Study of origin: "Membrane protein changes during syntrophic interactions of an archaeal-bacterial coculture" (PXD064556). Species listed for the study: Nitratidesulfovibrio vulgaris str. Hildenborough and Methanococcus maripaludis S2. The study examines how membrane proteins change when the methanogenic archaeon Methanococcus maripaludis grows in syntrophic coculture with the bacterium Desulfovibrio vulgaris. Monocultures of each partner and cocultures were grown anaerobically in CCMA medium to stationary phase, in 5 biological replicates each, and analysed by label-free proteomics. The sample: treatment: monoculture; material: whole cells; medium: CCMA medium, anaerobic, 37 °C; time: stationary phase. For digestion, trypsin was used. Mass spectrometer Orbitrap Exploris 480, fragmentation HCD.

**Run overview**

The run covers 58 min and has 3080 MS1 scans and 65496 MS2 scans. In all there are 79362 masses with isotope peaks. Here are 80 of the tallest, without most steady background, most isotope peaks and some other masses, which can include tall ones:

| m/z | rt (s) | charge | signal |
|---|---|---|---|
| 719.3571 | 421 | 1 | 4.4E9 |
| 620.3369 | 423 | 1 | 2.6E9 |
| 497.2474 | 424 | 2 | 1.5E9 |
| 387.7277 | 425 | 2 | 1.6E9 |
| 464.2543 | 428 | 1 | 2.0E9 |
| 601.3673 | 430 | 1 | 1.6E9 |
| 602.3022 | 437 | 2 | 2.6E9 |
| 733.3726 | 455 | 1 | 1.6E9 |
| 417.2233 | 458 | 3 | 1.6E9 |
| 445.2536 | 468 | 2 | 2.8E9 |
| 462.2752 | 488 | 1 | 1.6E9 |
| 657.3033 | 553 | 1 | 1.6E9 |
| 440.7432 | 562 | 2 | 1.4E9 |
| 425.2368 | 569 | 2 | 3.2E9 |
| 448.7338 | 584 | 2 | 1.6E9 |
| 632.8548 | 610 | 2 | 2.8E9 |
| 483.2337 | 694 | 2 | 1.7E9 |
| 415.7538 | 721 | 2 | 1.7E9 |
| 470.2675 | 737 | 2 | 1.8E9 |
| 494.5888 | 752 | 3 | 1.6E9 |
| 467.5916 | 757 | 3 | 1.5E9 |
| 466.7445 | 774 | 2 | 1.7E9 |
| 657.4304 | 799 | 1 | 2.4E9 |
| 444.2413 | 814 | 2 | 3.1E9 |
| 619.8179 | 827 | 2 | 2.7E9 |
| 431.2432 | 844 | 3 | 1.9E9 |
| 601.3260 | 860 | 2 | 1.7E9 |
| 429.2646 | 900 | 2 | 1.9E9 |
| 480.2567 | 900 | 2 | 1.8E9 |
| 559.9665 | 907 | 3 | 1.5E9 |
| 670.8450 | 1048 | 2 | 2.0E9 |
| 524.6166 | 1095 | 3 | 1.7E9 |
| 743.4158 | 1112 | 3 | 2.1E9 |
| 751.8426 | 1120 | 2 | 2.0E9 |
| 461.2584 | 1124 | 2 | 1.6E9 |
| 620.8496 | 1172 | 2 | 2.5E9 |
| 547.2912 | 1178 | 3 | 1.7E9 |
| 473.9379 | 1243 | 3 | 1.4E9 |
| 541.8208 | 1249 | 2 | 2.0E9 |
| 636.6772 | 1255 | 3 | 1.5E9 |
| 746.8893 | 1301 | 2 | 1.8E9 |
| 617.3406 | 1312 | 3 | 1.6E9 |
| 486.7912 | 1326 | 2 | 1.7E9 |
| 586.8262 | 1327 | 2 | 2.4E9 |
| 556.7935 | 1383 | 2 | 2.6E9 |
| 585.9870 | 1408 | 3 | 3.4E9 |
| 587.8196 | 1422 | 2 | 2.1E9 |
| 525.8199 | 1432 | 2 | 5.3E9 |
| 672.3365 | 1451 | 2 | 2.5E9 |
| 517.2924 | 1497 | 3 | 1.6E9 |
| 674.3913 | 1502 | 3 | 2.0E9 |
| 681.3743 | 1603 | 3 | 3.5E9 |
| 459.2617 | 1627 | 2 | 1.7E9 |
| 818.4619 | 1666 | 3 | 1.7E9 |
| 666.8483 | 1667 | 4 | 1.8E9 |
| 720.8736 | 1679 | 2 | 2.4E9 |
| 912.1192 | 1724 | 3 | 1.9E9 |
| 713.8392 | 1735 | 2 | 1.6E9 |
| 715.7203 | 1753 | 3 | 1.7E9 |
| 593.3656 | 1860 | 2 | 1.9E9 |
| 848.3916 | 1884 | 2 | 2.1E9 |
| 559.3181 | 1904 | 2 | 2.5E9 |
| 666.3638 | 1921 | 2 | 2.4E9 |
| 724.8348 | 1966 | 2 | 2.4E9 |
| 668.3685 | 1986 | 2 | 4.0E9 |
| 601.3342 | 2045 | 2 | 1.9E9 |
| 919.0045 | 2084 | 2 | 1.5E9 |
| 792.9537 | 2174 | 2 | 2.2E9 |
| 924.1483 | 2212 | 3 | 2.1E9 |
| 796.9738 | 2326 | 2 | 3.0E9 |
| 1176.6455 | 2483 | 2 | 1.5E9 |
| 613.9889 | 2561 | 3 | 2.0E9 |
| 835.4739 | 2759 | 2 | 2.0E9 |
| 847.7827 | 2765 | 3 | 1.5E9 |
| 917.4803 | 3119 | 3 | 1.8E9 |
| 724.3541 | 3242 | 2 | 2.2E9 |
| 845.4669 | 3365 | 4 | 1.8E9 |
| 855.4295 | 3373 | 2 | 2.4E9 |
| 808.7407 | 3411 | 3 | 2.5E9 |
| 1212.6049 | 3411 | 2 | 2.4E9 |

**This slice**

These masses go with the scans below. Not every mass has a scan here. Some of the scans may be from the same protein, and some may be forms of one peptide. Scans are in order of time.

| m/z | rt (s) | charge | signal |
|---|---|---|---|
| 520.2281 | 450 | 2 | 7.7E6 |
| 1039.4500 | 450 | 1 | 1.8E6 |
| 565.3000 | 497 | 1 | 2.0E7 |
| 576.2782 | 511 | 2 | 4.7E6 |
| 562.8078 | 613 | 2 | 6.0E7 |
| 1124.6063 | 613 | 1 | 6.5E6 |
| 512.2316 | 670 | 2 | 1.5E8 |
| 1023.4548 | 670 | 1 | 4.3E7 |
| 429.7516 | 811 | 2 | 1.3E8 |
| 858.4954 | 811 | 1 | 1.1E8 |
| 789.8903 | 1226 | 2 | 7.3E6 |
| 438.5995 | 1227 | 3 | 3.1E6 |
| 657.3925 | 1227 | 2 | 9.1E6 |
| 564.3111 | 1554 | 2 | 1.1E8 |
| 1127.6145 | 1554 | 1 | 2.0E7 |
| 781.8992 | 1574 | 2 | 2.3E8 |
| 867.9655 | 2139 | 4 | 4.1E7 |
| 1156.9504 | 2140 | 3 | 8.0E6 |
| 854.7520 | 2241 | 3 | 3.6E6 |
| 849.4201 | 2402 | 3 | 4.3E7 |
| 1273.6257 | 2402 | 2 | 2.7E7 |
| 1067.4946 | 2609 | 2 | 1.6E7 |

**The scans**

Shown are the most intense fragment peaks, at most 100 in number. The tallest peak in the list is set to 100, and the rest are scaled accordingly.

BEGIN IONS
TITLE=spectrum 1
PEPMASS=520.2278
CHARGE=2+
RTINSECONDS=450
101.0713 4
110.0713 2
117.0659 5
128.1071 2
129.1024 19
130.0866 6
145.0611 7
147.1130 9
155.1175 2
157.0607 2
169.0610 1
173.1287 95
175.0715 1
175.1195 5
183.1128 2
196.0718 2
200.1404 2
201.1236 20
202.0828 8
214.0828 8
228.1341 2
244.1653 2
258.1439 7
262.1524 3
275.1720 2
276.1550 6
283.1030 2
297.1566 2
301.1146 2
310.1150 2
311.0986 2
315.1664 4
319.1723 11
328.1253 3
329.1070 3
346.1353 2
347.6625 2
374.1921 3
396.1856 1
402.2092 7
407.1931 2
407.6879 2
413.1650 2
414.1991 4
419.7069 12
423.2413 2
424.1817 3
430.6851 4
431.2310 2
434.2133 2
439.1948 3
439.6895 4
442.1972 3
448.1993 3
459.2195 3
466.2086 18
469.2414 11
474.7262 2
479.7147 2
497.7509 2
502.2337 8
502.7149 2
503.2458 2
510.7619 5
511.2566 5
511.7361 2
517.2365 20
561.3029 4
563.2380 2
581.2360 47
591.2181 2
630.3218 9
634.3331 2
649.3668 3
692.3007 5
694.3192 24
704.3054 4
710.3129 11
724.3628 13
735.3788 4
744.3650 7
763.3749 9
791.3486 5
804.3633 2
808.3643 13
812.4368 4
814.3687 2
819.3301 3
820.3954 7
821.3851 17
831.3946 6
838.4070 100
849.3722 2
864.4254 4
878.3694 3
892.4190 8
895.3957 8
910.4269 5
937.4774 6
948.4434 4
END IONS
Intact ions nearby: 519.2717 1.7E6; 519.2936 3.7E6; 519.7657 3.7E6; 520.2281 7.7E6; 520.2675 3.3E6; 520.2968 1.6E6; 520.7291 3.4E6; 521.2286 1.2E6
Matches:
  GSSNLDM(+15.99)GSR [almost certain]
Protein: FeS cluster assembly protein SufB (sufB, A0A2L1CCF2)
Peak annotations:
ion	m/z
a2	117.0659
b2	145.0611
y1	175.1195
b3-H2O	214.0828
y2	262.1524
SNL-H2O internal	297.1566
SNL internal	315.1664
y3	319.1723
b4-H2O	328.1253
b4-NH3	329.1070
b4	346.1353
y6++	347.6625
y4-CH4SO	402.2092
y8-H2O++	439.1948
y8-NH3++	439.6895
b5-NH3	442.1972
y8++	448.1993
b5	459.2195
y4	466.2086
y5-CH4SO	517.2365
y5	581.2360
y6-CH4SO	630.3218
y6	694.3192
y7-CH4SO	744.3650
y7	808.3643
y8-CH4SO	831.3946
y8-NH3	878.3694
y8	895.3957

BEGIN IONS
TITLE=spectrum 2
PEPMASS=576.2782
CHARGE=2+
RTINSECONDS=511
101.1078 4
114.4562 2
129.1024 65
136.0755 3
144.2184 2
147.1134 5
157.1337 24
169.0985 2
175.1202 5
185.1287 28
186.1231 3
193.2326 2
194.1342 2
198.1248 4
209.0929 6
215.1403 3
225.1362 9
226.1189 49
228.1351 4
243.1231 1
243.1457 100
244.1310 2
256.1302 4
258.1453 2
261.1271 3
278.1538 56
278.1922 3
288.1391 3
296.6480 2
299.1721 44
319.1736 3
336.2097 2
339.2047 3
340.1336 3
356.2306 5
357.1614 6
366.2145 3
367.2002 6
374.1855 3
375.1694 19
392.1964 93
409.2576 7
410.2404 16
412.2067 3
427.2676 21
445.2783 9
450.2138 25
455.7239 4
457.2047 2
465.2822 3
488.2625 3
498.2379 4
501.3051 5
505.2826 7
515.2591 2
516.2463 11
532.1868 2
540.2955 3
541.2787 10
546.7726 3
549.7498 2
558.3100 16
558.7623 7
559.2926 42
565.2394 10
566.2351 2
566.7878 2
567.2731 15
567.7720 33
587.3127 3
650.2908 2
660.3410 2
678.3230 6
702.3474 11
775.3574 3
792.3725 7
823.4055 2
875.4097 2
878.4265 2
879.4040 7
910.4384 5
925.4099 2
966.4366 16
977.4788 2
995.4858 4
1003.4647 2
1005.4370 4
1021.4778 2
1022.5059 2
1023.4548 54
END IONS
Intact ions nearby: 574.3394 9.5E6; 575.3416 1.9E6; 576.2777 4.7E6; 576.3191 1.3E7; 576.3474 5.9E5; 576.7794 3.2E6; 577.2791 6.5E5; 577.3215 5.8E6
Matches:
  KGSSNLDMGSR [almost certain]
Protein: FeS cluster assembly protein SufB (sufB, A0A2L1CCF2)
Peak annotations:
ion	m/z
a1	101.1078
b2-NH3	169.0985
y1	175.1202
b2	186.1231
b3-NH3	256.1302
y3	319.1736
y4	450.2138
b5-NH3	457.2047
y5	565.2394
precursor-H2O++	567.2731
precursor-NH3++	567.7720
b6	587.3127
y6	678.3230
b7	702.3474
y7	792.3725
y8	879.4040
y9	966.4366
y10-H2O	1005.4370
y10	1023.4548

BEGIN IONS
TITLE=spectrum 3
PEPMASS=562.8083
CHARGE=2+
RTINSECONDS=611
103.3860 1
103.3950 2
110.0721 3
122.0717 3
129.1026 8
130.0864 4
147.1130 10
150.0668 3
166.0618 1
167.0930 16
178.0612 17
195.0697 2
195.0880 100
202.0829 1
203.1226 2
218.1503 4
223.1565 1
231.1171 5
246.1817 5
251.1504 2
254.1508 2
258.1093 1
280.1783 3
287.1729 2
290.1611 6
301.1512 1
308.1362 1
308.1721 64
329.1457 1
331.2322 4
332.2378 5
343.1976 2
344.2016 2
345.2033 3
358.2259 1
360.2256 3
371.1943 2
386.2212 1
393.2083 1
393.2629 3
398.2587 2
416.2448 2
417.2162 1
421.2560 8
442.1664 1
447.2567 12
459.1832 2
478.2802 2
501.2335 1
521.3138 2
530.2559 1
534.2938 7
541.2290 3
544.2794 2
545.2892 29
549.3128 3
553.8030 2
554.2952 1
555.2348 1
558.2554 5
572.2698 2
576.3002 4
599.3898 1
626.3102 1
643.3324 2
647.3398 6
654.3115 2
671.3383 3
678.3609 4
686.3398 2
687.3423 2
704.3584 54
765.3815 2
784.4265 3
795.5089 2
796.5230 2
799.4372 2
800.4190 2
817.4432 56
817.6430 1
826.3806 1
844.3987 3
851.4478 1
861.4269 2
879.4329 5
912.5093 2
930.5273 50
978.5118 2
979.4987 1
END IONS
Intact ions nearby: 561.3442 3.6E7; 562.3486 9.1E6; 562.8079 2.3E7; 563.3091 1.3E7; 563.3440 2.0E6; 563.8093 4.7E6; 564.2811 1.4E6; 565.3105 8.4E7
Matches:
  GHLIGAESNVK [almost certain]
Protein: FeS cluster assembly protein SufB (sufB, A0A2L1CCF2)
Peak annotations:
ion	m/z
H immonium	110.0721
y1-H2O	129.1026
y1-NH3	130.0864
y1	147.1130
a2	167.0930
b2	195.0880
SN internal	202.0829
HL-CO internal	223.1565
y2	246.1817
HL internal	251.1504
GAE internal	258.1093
a3	280.1783
b3-H2O	290.1611
SNV internal	301.1512
b3	308.1721
y3-NH3	343.1976
y3	360.2256
IGAE internal	371.1943
a4	393.2629
b4	421.2560
y4	447.2567
b5	478.2802
y10++	534.2938
b6	549.3128
precursor-H2O++	553.8030
precursor-NH3++	554.2952
y5	576.3002
y6	647.3398
b7	678.3609
y7	704.3584
y8-H2O	799.4372
y8-NH3	800.4190
y8	817.4432
b9-H2O	861.4269
b9	879.4329
y9-H2O	912.5093
y9	930.5273

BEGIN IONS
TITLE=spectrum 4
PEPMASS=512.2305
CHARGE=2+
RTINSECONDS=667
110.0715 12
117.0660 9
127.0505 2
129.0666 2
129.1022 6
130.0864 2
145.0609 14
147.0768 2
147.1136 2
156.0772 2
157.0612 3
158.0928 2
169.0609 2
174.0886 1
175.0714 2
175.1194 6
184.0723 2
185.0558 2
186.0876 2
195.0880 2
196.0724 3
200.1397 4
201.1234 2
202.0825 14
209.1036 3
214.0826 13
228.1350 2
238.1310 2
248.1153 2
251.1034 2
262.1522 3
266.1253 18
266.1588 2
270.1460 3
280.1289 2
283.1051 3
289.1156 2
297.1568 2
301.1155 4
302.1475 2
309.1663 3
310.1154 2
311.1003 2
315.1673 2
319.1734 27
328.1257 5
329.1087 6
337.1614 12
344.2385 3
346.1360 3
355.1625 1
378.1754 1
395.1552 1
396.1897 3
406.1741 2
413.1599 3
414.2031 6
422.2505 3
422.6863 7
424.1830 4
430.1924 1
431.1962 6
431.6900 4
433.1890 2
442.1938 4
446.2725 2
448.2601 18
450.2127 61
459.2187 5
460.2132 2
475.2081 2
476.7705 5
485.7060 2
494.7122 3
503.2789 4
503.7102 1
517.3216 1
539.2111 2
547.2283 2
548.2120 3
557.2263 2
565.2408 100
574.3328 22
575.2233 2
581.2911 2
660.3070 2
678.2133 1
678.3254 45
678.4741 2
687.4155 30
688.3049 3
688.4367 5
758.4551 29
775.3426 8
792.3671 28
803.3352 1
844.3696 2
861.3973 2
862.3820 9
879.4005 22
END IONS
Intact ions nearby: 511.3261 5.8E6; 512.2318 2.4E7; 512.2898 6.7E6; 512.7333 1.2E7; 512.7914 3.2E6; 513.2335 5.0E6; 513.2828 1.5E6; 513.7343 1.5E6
Relative to scan 1, the neutral mass is about 15.99 Da lighter. Shared peaks include scan 1's b2, b4, b5, y1, y2 and y3. Shifted by that mass: scan 1's y4 to 450.2127, y5 to 565.2408, y6 to 678.3254, y7 to 792.3671, y8 to 879.4005.
Matches:
  GSSNLDMGSR [almost certain]
Protein: FeS cluster assembly protein SufB (sufB, A0A2L1CCF2)
Peak annotations:
ion	m/z
a2	117.0660
b2-H2O	127.0505
b2	145.0609
SS-CO internal	147.0768
SS-H2O internal	157.0612
y1-NH3	158.0928
SN-CO internal	174.0886
SS internal	175.0714
y1	175.1194
SN-H2O internal	184.0723
NL-CO internal	200.1397
SN internal	202.0825
b3-H2O	214.0826
NL internal	228.1350
y2	262.1522
SSN internal	289.1156
SNL-H2O internal	297.1568
y3-NH3	302.1475
SNL internal	315.1673
y3	319.1734
b4-H2O	328.1257
b4-NH3	329.1087
b4	346.1360
SNLD internal	430.1924
y8-H2O++	431.1962
y8-NH3++	431.6900
y4-NH3	433.1890
b5-NH3	442.1938
y4	450.2127
b5	459.2187
y9-NH3++	475.2081
y5-H2O	547.2283
y5-NH3	548.2120
b6-NH3	557.2263
y5	565.2408
y6	678.3254
y7-NH3	775.3426
y7	792.3671
y8-H2O	861.3973
y8-NH3	862.3820
y8	879.4005

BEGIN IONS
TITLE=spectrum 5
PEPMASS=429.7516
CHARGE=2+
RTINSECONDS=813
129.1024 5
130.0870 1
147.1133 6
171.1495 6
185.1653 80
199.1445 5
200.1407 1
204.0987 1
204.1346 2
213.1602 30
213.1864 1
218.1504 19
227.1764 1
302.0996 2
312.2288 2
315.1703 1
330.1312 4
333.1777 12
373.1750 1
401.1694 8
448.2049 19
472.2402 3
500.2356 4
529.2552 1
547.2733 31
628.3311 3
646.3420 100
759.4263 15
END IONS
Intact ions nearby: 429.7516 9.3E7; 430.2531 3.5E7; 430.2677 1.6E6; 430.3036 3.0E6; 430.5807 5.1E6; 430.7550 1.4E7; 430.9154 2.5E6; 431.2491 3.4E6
Matches:
  VIVVDDAK [almost certain]
Protein: FeS cluster assembly protein SufB (sufB, A0A2L1CCF2)
Peak annotations:
ion	m/z
y1-H2O	129.1024
y1-NH3	130.0870
y1	147.1133
VV-CO internal	171.1495
a2	185.1653
VV internal	199.1445
y2-H2O	200.1407
b2	213.1602
y2	218.1504
DDA internal	302.0996
b3	312.2288
y3-H2O	315.1703
VDD internal	330.1312
y3	333.1777
VDDA internal	401.1694
y4	448.2049
y5	547.2733
y6-H2O	628.3311
y6	646.3420
y7	759.4263

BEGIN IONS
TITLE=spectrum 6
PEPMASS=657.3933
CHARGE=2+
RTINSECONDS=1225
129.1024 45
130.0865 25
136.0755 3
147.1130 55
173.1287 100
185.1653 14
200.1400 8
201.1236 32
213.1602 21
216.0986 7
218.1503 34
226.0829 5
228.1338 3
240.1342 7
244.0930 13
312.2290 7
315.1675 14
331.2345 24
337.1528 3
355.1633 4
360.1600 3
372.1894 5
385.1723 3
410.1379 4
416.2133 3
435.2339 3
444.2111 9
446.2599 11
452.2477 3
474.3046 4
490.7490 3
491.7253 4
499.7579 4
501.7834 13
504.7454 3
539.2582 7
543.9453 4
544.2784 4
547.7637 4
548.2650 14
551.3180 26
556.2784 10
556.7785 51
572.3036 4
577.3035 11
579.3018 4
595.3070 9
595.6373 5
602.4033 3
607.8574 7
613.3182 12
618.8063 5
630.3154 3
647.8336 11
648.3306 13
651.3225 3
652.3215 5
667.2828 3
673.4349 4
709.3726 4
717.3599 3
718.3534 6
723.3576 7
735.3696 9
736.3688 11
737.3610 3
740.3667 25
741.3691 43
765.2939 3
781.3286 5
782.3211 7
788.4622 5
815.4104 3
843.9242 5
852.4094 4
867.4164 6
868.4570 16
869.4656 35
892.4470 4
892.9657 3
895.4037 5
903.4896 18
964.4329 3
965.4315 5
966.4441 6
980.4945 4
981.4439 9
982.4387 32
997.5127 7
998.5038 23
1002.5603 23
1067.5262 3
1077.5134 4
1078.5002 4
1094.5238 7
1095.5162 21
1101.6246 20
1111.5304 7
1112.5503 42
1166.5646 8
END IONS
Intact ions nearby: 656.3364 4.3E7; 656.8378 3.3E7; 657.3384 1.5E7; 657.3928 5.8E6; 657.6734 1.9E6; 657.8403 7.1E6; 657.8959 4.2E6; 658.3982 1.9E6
Relative to scan 5, this peptide measures about 455.28 Da heavier. Shared peaks include that scan's b2 and b3. Shifted by that mass: that scan's y1 to 602.4033 (y5 here), y2 to 673.4349 (y6 here), y3 to 788.4622 (y7 here), y4 to 903.4896 (y8 here), y5 to 1002.5603 (y9 here).
Matches:
  VIVVDDAKVISR [highly likely]
Protein: FeS cluster assembly protein SufB (sufB, A0A2L1CCF2)
Peak annotations:
ion	m/z
a2	185.1653
b2	213.1602
b3	312.2290
y8++	452.2477
y4	474.3046
y9++	501.7834
y10++	551.3180
y5	602.4033
y11++	607.8574
y6	673.4349
y7	788.4622
y8	903.4896
y9	1002.5603
y10	1101.6246
Looks chimeric with: SLNEKYMDLAK [z=2] - y1 147.1130, b2 201.1236, y2 218.1503, b3 315.1675, y3 331.2345, b4 444.2111, y4 446.2599, b5 572.3036, y5 577.3035, b6 735.3696, y6 740.3667, y7 868.4570, b9 1094.5238

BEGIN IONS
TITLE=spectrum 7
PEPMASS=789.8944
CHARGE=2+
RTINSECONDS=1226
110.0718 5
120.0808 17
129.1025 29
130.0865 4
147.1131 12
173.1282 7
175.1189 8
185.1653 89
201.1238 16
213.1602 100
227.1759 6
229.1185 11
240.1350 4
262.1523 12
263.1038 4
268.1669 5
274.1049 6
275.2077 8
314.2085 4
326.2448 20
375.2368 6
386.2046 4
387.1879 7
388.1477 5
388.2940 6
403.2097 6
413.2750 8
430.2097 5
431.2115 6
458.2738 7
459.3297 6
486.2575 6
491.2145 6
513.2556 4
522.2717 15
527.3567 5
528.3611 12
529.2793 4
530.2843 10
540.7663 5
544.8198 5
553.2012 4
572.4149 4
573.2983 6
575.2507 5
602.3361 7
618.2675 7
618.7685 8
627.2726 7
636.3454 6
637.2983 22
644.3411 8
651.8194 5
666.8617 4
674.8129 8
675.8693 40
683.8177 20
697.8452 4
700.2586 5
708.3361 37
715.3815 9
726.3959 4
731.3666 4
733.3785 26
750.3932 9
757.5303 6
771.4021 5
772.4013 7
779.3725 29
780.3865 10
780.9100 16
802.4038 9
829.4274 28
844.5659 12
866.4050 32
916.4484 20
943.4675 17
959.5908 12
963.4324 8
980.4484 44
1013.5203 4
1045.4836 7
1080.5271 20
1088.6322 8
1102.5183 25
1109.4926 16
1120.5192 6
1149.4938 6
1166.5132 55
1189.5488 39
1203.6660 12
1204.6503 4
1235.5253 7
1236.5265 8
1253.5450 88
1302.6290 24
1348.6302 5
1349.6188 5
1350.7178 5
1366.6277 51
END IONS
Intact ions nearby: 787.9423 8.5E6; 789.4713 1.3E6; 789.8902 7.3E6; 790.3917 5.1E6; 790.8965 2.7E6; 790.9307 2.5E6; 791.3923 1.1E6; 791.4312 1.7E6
Matches:
  VILSGENSAADM(+15.99)ISR [almost certain]
Protein: FeS cluster assembly protein SufB (sufB, A0A2L1CCF2)
Peak annotations:
ion	m/z
LS-CO internal	173.1282
y1	175.1189
a2	185.1653
LS internal	201.1238
b2	213.1602
IL internal	227.1759
y2	262.1523
SGE internal	274.1049
ILS internal	314.2085
b3	326.2448
y3	375.2368
LSGE internal	387.1879
SGEN internal	388.1477
b4	413.2750
y4-CH4SO	458.2738
y4	522.2717
y5-CH4SO	573.2983
y11-NH3++	575.2507
y12-H2O++	618.2675
y12-NH3++	618.7685
y12++	627.2726
y5	637.2983
y6-CH4SO	644.3411
y13-CH4SO++	651.8194
y13-H2O++	674.8129
y13++	683.8177
y6	708.3361
y7	779.3725
y8-CH4SO	802.4038
y8	866.4050
y9-CH4SO	916.4484
y9	980.4484
y11-CH4SO	1102.5183
y10	1109.4926
y11-NH3	1149.4938
y11	1166.5132
y12-CH4SO	1189.5488
y12-H2O	1235.5253
y12-NH3	1236.5265
y12	1253.5450
y13-CH4SO	1302.6290
y13-H2O	1348.6302
y13	1366.6277

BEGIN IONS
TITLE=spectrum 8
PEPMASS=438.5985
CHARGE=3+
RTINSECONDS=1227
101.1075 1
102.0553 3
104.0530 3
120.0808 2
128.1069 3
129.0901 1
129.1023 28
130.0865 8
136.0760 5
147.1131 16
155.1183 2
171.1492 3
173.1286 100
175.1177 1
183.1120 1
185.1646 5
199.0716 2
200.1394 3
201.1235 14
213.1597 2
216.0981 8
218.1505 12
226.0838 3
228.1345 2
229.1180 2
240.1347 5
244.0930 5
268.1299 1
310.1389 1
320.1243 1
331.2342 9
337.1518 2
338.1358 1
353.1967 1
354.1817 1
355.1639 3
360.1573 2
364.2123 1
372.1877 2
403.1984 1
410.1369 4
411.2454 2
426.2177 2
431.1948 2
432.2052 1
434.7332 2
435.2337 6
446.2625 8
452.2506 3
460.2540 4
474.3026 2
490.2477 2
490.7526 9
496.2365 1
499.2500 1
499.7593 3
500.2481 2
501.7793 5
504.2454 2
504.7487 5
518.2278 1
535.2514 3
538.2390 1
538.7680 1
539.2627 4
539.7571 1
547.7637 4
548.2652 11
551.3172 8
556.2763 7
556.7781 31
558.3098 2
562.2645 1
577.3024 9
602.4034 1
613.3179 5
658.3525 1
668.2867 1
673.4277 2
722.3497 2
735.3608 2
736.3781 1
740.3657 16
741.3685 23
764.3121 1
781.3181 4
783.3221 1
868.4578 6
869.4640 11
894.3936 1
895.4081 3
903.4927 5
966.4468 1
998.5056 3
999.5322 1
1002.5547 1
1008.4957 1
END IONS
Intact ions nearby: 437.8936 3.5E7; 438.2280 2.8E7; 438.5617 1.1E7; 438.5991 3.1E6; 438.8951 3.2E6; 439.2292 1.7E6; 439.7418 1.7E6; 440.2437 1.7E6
Same neutral mass as scan 6, at another charge and at about the same time. Recurring here: that scan's y4, y5, y6, y8, y8++, y9, y9++ and y10++.
Matches:
  VIVVDDAKVISR [highly likely]
Protein: FeS cluster assembly protein SufB (sufB, A0A2L1CCF2)
Peak annotations:
ion	m/z
K immonium	101.1075
y1	175.1177
a2	185.1646
b2	213.1597
y8++	452.2506
y4	474.3026
y9++	501.7793
y10++	551.3172
y5	602.4034
y6	673.4277
y8	903.4927
y9	1002.5547
Looks chimeric with: SLNEKYMDLAK [z=3] - y1 147.1131, b2 201.1235, y2 218.1505, y3 331.2342, y4 446.2625, y5 577.3024, y6 740.3657, y7 868.4578

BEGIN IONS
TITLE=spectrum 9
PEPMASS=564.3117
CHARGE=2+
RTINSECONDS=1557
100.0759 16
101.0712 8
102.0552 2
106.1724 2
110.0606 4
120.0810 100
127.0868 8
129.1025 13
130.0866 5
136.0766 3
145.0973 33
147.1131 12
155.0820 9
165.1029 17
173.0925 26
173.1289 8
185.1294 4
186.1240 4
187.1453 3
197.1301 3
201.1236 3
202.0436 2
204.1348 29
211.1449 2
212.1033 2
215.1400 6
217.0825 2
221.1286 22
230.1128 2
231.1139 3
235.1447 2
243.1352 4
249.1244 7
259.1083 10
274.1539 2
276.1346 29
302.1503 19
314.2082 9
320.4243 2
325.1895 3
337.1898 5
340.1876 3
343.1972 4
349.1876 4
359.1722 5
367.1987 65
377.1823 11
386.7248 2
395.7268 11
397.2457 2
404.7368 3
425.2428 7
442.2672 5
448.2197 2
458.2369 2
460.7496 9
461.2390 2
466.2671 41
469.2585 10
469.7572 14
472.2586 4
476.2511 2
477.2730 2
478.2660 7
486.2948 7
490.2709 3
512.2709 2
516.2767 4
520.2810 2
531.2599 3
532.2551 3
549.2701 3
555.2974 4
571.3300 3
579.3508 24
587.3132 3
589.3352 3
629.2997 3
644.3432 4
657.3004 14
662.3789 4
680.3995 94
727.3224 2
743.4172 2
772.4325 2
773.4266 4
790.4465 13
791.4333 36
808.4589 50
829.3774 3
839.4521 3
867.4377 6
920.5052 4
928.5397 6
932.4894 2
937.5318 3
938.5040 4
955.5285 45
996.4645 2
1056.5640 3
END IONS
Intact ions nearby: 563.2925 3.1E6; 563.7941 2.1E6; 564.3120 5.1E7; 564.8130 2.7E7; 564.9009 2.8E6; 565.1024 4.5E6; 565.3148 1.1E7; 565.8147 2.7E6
Matches:
  ATFQTIVYGK [almost certain]
Protein: FeS cluster assembly protein SufB (sufB, A0A2L1CCF2)
Peak annotations:
ion	m/z
Q immonium	101.0712
F immonium	120.0810
y1-H2O	129.1025
y1-NH3	130.0866
Y immonium	136.0766
a2	145.0973
y1	147.1131
b2-H2O	155.0820
b2	173.0925
y2-H2O	186.1240
TI-CO internal	187.1453
TI-H2O internal	197.1301
y2	204.1348
QT-H2O internal	212.1033
TI internal	215.1400
TF-CO internal	221.1286
QT internal	230.1128
TF-H2O internal	231.1139
TF internal	249.1244
FQ internal	276.1346
b3-H2O	302.1503
TIV internal	314.2082
QTI-H2O internal	325.1895
QTI internal	343.1972
y3-H2O	349.1876
TFQ-H2O internal	359.1722
y3	367.1987
TFQ internal	377.1823
y7-H2O++	395.7268
y7++	404.7368
QTIV internal	442.2672
b4	448.2197
y4	466.2671
y8-H2O++	469.2585
y8-NH3++	469.7572
TIVY internal	477.2730
y8++	478.2660
FQTI internal	490.2709
y9-NH3++	520.2810
b5-H2O	531.2599
b5	549.2701
y5	579.3508
b6-H2O	644.3432
y6	680.3995
b7-H2O	743.4172
y7-H2O	790.4465
y7-NH3	791.4333
y7	808.4589
y8-NH3	938.5040
y8	955.5285

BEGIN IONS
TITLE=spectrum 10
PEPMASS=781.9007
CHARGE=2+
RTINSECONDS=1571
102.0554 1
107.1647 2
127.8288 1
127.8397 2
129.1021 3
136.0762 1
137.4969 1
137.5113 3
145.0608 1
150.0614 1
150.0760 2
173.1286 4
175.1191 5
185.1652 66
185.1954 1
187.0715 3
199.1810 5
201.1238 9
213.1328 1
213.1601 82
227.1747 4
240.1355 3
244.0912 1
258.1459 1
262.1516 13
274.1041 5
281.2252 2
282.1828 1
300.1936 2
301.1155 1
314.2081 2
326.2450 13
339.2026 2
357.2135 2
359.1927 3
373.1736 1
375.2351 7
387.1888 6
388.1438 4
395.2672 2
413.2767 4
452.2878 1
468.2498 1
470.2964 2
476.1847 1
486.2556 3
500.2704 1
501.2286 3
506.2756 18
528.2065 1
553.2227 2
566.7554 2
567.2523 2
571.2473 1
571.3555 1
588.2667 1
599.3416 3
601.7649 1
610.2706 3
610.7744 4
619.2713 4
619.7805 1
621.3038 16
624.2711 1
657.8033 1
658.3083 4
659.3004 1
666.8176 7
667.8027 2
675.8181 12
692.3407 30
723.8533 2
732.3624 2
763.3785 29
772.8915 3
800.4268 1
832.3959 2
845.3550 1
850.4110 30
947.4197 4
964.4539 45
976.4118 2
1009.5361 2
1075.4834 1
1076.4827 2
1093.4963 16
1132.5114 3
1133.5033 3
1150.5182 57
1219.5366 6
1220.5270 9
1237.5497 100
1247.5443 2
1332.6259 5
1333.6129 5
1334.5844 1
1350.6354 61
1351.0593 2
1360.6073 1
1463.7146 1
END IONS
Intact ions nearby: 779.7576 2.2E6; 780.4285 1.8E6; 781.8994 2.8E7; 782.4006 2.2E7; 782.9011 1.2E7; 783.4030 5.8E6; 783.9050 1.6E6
Relative to scan 7, this peptide measures about 15.99 Da lighter. Shared peaks include that scan's b2, b3, b4, y1, y2 and y3. Shifted by that mass: that scan's y4 to 506.2756, y5 to 621.3038, y6 to 692.3407, y7 to 763.3785, y8 to 850.4110.
Matches:
  VILSGENSAADMISR [almost certain]
Protein: FeS cluster assembly protein SufB (sufB, A0A2L1CCF2)
Peak annotations:
ion	m/z
E immonium	102.0554
SG internal	145.0608
LS-CO internal	173.1286
y1	175.1191
a2	185.1652
GE internal	187.0715
IL-CO internal	199.1810
LS internal	201.1238
b2	213.1601
IL internal	227.1747
LSG-H2O internal	240.1355
EN internal	244.0912
LSG internal	258.1459
y2	262.1516
SGE internal	274.1041
GEN internal	301.1155
ILS internal	314.2081
b3	326.2450
y3	375.2351
LSGE internal	387.1888
SGEN internal	388.1438
b4-H2O	395.2672
b4	413.2767
b5-H2O	452.2878
b5	470.2964
y4	506.2756
y11-H2O++	566.7554
y11-NH3++	567.2523
b6	599.3416
y12-H2O++	610.2706
y5	621.3038
y13-H2O++	666.8176
y13++	675.8181
y6	692.3407
y14-NH3++	723.8533
y14++	732.3624
y7	763.3785
precursor-H2O++	772.8915
y8-H2O	832.3959
y8	850.4110
y9-NH3	947.4197
y9	964.4539
y10-H2O	1075.4834
y10	1093.4963
y11-H2O	1132.5114
y11	1150.5182
y12-H2O	1219.5366
y12-NH3	1220.5270
y12	1237.5497
y13-H2O	1332.6259
y13-NH3	1333.6129
y13	1350.6354
y14	1463.7146

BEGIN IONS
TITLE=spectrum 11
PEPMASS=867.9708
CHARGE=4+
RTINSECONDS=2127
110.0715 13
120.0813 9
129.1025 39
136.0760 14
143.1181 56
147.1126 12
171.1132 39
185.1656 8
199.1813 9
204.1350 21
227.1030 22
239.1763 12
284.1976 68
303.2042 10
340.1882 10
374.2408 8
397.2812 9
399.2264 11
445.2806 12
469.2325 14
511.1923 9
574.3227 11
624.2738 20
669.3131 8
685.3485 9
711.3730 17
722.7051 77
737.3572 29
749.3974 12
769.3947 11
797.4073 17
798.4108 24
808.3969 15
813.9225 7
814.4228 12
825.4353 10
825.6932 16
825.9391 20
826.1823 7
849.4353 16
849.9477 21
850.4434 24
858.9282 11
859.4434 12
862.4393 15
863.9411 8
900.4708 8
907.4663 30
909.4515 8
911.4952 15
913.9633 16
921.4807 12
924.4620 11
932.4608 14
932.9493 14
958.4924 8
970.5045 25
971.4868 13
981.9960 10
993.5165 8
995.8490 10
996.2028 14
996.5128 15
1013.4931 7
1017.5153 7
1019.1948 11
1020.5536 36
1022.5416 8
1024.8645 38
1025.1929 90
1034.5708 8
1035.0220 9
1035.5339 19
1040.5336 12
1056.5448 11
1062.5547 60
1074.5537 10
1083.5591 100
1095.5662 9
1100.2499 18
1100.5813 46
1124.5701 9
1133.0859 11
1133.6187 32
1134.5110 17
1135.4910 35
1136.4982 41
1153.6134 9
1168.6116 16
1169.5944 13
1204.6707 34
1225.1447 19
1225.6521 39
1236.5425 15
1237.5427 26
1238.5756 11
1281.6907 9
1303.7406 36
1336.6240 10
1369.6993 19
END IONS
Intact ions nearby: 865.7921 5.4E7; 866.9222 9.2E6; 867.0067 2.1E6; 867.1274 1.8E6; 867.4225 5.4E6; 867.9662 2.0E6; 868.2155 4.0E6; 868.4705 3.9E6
Matches:
  GLILSNDGHILAVPELEAEKTDLELSHEAAVGK [highly likely]
Protein: FeS cluster assembly protein SufB (sufB, A0A2L1CCF2)
Peak annotations:
ion	m/z
H immonium	110.0715
y1-H2O	129.1025
a2	143.1181
y1	147.1126
b2	171.1132
y2	204.1350
PE internal	227.1030
b3	284.1976
y3	303.2042
PEL internal	340.1882
y4	374.2408
b4	397.2812
y5	445.2806
PELE internal	469.2325
y6	574.3227
PELEAE internal	669.3131
y13++	685.3485
y7	711.3730
y20+++	722.7051
y14++	749.3974
y8	798.4108
y15++	813.9225
y15++ M+1	814.4228
y31++++	825.4353
y31++++ M+1	825.6932
y31++++ M+2	825.9391
y16++	849.4353
y25+++	900.4708
b9	907.4663
y9	911.4952
y17++	913.9633
y18++	970.5045
y28+++	995.8490
b10	1020.5536
y10-H2O	1022.5416
y29+++	1024.8645
y29+++ M+1	1025.1929
y19++	1035.0220
y10	1040.5336
y30+++	1062.5547
y20-H2O++	1074.5537
y20++	1083.5591
y31+++	1100.2499
y31+++ M+1	1100.5813
y21-NH3++	1124.5701
y21++	1133.0859
b11	1133.6187
y11	1153.6134
y22++	1168.6116
b12	1204.6707
y23++	1225.1447
y23++ M+1	1225.6521
y24++	1281.6907
b13	1303.7406
y13	1369.6993

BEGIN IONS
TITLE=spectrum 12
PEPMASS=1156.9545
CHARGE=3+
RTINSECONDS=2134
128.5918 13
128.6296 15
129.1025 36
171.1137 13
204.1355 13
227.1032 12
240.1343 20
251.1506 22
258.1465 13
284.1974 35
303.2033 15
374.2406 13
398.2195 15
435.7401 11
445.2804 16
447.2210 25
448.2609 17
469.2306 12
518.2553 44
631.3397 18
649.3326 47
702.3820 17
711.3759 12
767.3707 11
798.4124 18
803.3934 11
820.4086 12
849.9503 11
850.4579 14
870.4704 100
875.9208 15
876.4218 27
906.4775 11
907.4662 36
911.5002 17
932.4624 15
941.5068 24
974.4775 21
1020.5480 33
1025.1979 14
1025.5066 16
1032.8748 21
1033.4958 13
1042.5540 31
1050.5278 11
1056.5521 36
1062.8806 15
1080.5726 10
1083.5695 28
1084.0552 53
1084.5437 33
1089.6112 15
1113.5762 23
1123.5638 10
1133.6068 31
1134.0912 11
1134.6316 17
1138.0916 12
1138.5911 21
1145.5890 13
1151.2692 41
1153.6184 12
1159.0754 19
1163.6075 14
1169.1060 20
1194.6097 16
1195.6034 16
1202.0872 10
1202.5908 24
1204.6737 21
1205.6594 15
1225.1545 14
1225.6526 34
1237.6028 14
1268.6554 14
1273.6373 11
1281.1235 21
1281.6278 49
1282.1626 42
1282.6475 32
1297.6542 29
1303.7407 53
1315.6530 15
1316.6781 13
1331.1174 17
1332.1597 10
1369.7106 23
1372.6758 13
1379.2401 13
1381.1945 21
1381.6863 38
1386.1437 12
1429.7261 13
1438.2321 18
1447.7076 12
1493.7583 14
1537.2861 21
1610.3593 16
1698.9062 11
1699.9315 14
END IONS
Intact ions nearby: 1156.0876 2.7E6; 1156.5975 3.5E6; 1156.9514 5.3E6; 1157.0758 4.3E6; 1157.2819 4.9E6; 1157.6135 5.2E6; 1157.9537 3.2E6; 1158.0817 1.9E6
Same neutral mass as scan 11, in a different charge state and at about the same time. The peaks in common include that scan's y5, y7, y8, y9, y11, y13, y20++ and y23++.
Matches:
  GLILSNDGHILAVPELEAEKTDLELSHEAAVGK [almost certain]
Protein: FeS cluster assembly protein SufB (sufB, A0A2L1CCF2)
Peak annotations:
ion	m/z
y1-H2O	129.1025
b2	171.1137
y2	204.1355
b3	284.1974
y3	303.2033
y4	374.2406
y5	445.2804
PELE internal	469.2306
y7	711.3759
y8	798.4124
b9	907.4662
y9	911.5002
b10	1020.5480
y20++	1083.5695
precursor-NH3+++	1151.2692
y11	1153.6184
b12	1204.6737
y23++	1225.1545
y23++ M+1	1225.6526
y12	1268.6554
b13	1303.7407
y13	1369.7106

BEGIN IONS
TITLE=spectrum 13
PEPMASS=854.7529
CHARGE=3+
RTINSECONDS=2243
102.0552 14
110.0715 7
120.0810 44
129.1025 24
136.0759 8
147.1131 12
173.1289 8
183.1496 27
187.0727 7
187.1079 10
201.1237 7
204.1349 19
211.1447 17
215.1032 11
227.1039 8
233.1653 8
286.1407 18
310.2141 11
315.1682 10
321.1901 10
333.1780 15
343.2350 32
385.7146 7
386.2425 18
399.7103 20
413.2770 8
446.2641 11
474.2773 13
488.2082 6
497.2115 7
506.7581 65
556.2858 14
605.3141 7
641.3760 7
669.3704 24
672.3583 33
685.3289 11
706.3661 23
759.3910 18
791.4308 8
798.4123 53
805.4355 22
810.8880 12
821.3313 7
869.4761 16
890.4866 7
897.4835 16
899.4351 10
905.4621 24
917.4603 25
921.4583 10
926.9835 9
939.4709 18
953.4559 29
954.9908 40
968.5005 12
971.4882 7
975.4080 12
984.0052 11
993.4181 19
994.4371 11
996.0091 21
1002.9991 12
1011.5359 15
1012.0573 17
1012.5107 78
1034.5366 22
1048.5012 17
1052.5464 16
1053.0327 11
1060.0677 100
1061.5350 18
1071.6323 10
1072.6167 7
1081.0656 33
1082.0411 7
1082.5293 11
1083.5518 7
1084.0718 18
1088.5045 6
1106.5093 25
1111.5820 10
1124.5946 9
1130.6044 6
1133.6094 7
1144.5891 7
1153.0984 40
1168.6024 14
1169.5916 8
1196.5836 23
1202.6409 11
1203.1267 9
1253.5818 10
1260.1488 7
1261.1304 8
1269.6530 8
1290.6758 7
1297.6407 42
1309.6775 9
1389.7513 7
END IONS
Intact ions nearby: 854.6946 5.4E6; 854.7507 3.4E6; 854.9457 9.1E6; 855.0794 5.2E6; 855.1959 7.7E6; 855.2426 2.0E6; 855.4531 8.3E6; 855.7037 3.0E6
Matches:
  TAIKM(+15.99)DDDSIFINNYVTMMPVK [almost certain]
Protein: FeS cluster assembly protein SufB (sufB, A0A2L1CCF2)
Peak annotations:
ion	m/z
F immonium	120.0810
y1-H2O	129.1025
Y immonium	136.0759
y1	147.1131
y3	343.2350
y4	474.2773
b9-H2O++	488.2082
b9++	497.2115
y5	605.3141
y6	706.3661
y7	805.4355
y8	968.5005
b9-H2O	975.4080
b9	993.4181
y9	1082.5293
b10-H2O	1088.5045
b10	1106.5093
y10	1196.5836
b11	1253.5818
y11	1309.6775
Looks chimeric with: IGRDGGIEVDVGEPIVVYRETIMGTSPEIEGK [z=4] - y2 204.1349, y3 333.1780, y4 446.2641, b6 556.2858, b7 669.3704, y6 672.3583, y7 759.3910, b8 798.4123, b9 897.4835, y9 917.4603, b10 1012.5107, y10 1048.5012, b11 1111.5820, b12 1168.6024, b13 1297.6407

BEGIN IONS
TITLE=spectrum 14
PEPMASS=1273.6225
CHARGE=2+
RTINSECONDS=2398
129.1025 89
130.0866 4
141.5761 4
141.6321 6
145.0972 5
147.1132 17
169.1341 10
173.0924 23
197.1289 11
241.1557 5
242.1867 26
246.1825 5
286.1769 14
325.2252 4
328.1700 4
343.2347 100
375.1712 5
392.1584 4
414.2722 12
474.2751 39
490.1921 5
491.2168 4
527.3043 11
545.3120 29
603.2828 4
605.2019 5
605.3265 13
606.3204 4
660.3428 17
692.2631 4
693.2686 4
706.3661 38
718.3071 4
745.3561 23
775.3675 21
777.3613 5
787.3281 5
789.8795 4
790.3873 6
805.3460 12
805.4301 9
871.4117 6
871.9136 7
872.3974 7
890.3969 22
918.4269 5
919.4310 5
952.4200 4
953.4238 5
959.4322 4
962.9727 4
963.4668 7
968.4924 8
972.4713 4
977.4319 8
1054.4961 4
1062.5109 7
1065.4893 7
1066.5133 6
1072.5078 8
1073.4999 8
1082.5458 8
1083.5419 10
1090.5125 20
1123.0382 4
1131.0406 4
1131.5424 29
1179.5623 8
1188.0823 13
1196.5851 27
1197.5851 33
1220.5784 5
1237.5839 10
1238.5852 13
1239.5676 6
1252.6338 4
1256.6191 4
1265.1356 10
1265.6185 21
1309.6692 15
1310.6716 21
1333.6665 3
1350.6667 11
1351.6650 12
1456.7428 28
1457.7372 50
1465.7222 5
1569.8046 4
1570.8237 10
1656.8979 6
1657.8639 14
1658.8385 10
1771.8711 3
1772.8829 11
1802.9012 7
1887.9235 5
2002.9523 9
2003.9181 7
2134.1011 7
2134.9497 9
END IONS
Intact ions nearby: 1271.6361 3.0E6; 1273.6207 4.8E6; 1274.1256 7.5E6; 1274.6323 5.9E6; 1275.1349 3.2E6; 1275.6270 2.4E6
Compared with scan 13, this peptide measures about 16.01 Da lighter. The peaks in common include that scan's y3, y4, y6, y7, y8, y9, y10 and y11. Moved by the same mass: scan 13's b9 to 977.4319, b10 to 1090.5125, b11 to 1237.5839.
Matches:
  TAIKMDDDSIFINNYVTMMPVK [almost certain]
Protein: FeS cluster assembly protein SufB (sufB, A0A2L1CCF2)
Peak annotations:
ion	m/z
y1-H2O	129.1025
y1-NH3	130.0866
a2	145.0972
y1	147.1132
PV-CO internal	169.1341
b2	173.0924
PV internal	197.1289
IK internal	242.1867
y2	246.1825
b3	286.1769
y3-H2O	325.2252
MPV internal	328.1700
y3	343.2347
KMD internal	375.1712
NNY internal	392.1584
b4	414.2722
y4	474.2751
b5-H2O	527.3043
b5	545.3120
b6	660.3428
y6	706.3661
b7	775.3675
b14++	789.8795
b14++ M+1	790.3873
y7	805.4301
b15++	871.4117
b15++ M+1	871.9136
b8	890.3969
y8	968.4924
b9	977.4319
a10	1062.5109
b10-H2O	1072.5078
y9	1082.5458
y9 M+1	1083.5419
b10	1090.5125
y19++	1131.0406
y10-NH3	1179.5623
y10	1196.5851
y10 M+1	1197.5851
b11	1237.5839
b11 M+1	1238.5852
y11	1309.6692
y11 M+1	1310.6716
b12	1350.6667
b12 M+1	1351.6650
y12	1456.7428
y15	1771.8711

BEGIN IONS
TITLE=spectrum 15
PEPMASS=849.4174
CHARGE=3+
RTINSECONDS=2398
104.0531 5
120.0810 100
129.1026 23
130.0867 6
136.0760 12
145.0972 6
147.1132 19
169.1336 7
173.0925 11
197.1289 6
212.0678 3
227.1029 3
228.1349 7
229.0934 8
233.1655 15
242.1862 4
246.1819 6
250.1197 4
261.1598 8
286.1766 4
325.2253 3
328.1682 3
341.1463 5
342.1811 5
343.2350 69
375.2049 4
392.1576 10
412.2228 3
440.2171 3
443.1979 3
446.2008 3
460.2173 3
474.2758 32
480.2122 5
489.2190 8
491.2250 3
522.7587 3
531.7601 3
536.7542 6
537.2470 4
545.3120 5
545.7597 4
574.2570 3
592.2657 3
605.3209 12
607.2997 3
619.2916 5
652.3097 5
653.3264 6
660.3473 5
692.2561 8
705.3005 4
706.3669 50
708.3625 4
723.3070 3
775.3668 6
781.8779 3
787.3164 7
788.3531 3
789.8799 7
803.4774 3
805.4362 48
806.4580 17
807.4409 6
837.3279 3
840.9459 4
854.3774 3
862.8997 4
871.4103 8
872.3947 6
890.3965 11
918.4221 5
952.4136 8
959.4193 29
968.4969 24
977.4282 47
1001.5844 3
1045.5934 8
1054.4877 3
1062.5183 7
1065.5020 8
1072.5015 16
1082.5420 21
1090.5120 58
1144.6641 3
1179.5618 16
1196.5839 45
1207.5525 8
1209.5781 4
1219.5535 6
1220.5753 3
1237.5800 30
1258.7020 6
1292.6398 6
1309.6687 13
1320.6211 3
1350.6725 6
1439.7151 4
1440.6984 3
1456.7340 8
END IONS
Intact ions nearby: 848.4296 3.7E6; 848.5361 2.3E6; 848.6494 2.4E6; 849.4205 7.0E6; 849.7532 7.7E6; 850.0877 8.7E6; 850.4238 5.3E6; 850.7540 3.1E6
Same neutral mass as scan 14, at another charge and at about the same time. Recurring here: scan 14's y4, y6, y7, y8, y9, y10, y11 and y12.
Matches:
  TAIKMDDDSIFINNYVTMMPVK [almost certain]
Protein: FeS cluster assembly protein SufB (sufB, A0A2L1CCF2)
Peak annotations:
ion	m/z
M immonium	104.0531
F immonium	120.0810
y1-H2O	129.1026
y1-NH3	130.0867
Y immonium	136.0760
a2	145.0972
y1	147.1132
PV-CO internal	169.1336
b2	173.0925
PV internal	197.1289
IN internal	228.1349
NN internal	229.0934
IF-CO internal	233.1655
IK internal	242.1862
y2	246.1819
IF internal	261.1598
b3	286.1766
y3-H2O	325.2253
MPV internal	328.1682
INN internal	342.1811
y3	343.2350
FIN internal	375.2049
NNY internal	392.1576
y4	474.2758
b9-H2O++	480.2122
b9++	489.2190
NNYV internal	491.2250
b10-H2O++	536.7542
b10-NH3++	537.2470
b5	545.3120
b10++	545.7597
y5	605.3209
b11++	619.2916
b6	660.3473
y6	706.3669
b7	775.3668
b14++	789.8799
y7	805.4362
b15-NH3++	862.8997
b15++	871.4103
b8	890.3965
b9-H2O	959.4193
y8	968.4969
b9	977.4282
a10	1062.5183
b10-H2O	1072.5015
y9	1082.5420
b10	1090.5120
y10-NH3	1179.5618
y10	1196.5839
a11	1209.5781
b11	1237.5800
y11-NH3	1292.6398
y11	1309.6687
b12	1350.6725
y12-NH3	1439.7151
y12	1456.7340

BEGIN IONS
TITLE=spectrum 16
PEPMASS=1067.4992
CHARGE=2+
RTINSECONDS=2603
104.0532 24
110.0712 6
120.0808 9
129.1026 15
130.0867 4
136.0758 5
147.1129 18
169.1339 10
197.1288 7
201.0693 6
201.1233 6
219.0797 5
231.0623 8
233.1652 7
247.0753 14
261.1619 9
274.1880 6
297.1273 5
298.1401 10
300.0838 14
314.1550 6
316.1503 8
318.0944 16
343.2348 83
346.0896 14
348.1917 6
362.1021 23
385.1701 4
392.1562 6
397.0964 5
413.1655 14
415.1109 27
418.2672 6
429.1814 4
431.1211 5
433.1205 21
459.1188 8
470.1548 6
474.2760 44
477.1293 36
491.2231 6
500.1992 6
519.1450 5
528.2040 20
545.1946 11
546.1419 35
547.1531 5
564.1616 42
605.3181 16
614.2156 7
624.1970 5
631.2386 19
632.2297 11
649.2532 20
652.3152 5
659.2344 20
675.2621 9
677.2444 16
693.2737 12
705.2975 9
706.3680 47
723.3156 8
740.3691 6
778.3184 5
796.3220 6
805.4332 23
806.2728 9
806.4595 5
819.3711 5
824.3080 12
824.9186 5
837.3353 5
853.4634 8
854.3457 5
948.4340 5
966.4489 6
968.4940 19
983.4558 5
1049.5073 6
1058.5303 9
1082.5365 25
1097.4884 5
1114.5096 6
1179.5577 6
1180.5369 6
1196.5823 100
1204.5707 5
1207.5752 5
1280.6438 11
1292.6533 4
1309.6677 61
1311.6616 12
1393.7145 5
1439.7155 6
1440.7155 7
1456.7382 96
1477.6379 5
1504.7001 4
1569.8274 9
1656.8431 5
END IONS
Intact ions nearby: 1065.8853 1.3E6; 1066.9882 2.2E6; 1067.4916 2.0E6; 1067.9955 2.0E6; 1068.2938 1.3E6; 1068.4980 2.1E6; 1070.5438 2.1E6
Matches:
  MDDDSIFINNYVTMMPVK as its M+1 isotope [almost certain]
Protein: FeS cluster assembly protein SufB (sufB, A0A2L1CCF2)
Peak annotations:
ion	m/z
M immonium	104.0532
F immonium	120.0808
y1-H2O	129.1026
y1-NH3	130.0867
Y immonium	136.0758
y1	147.1129
PV-CO internal	169.1339
PV internal	197.1288
SI internal	201.1233
a2	219.0797
DD internal	231.0623
IF-CO internal	233.1652
b2	247.0753
IF internal	261.1619
DSI-H2O internal	298.1401
DDS-H2O internal	300.0838
DSI internal	316.1503
DDS internal	318.0944
y3	343.2348
DDD internal	346.0896
SIF internal	348.1917
b3	362.1021
NNY internal	392.1562
DDDS internal	433.1205
b4-H2O	459.1188
y4	474.2760
b4	477.1293
NNYV internal	491.2231
b5	564.1616
y5	605.3181
a6	649.2532
b6-H2O	659.2344
b6	677.2444
y6	706.3680
a7	796.3220
y7	805.4332
b7	824.3080
y8	968.4940
y9	1082.5365
y10-NH3	1179.5577
y10	1196.5823
y11-NH3	1292.6533
y11	1309.6677
y12-NH3	1439.7155
y12-NH3 M+1	1440.7155
y12	1456.7382
y13	1569.8274
y14	1656.8431

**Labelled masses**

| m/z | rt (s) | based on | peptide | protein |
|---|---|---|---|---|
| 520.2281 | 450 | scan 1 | GSSNLDM(+15.99)GSR | sufB |
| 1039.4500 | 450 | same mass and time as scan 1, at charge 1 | GSSNLDM(+15.99)GSR | sufB |
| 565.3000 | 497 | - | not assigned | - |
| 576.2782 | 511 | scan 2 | KGSSNLDMGSR | sufB |
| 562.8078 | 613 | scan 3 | GHLIGAESNVK | sufB |
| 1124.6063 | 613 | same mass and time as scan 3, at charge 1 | GHLIGAESNVK | sufB |
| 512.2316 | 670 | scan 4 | GSSNLDMGSR | sufB |
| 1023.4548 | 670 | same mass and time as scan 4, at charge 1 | GSSNLDMGSR | sufB |
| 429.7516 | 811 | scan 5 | VIVVDDAK | sufB |
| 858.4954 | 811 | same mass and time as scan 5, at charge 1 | VIVVDDAK | sufB |
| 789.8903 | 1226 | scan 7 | VILSGENSAADM(+15.99)ISR | sufB |
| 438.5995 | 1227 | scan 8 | VIVVDDAKVISR | sufB |
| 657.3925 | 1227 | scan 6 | VIVVDDAKVISR | sufB |
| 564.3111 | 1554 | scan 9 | ATFQTIVYGK | sufB |
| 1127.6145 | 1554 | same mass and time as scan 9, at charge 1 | ATFQTIVYGK | sufB |
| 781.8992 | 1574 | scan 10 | VILSGENSAADMISR | sufB |
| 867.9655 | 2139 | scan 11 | GLILSNDGHILAVPELEAEKTDLELSHEAAVGK | sufB |
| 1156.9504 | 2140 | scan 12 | GLILSNDGHILAVPELEAEKTDLELSHEAAVGK | sufB |
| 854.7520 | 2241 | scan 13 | TAIKM(+15.99)DDDSIFINNYVTMMPVK | sufB |
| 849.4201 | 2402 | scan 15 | TAIKMDDDSIFINNYVTMMPVK | sufB |
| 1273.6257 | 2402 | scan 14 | TAIKMDDDSIFINNYVTMMPVK | sufB |
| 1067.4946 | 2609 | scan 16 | MDDDSIFINNYVTMMPVK as its M+1 isotope | sufB |

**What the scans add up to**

- Scans 1, 2, 3, 4, 5, 6, 7, 8, 9, 10, 11, 12, 13, 14, 15 and 16: 10 peptides of FeS cluster assembly protein SufB (sufB, A0A2L1CCF2). These scans cover residues 219-240, 257-314 and 321-353 of its 408 residues.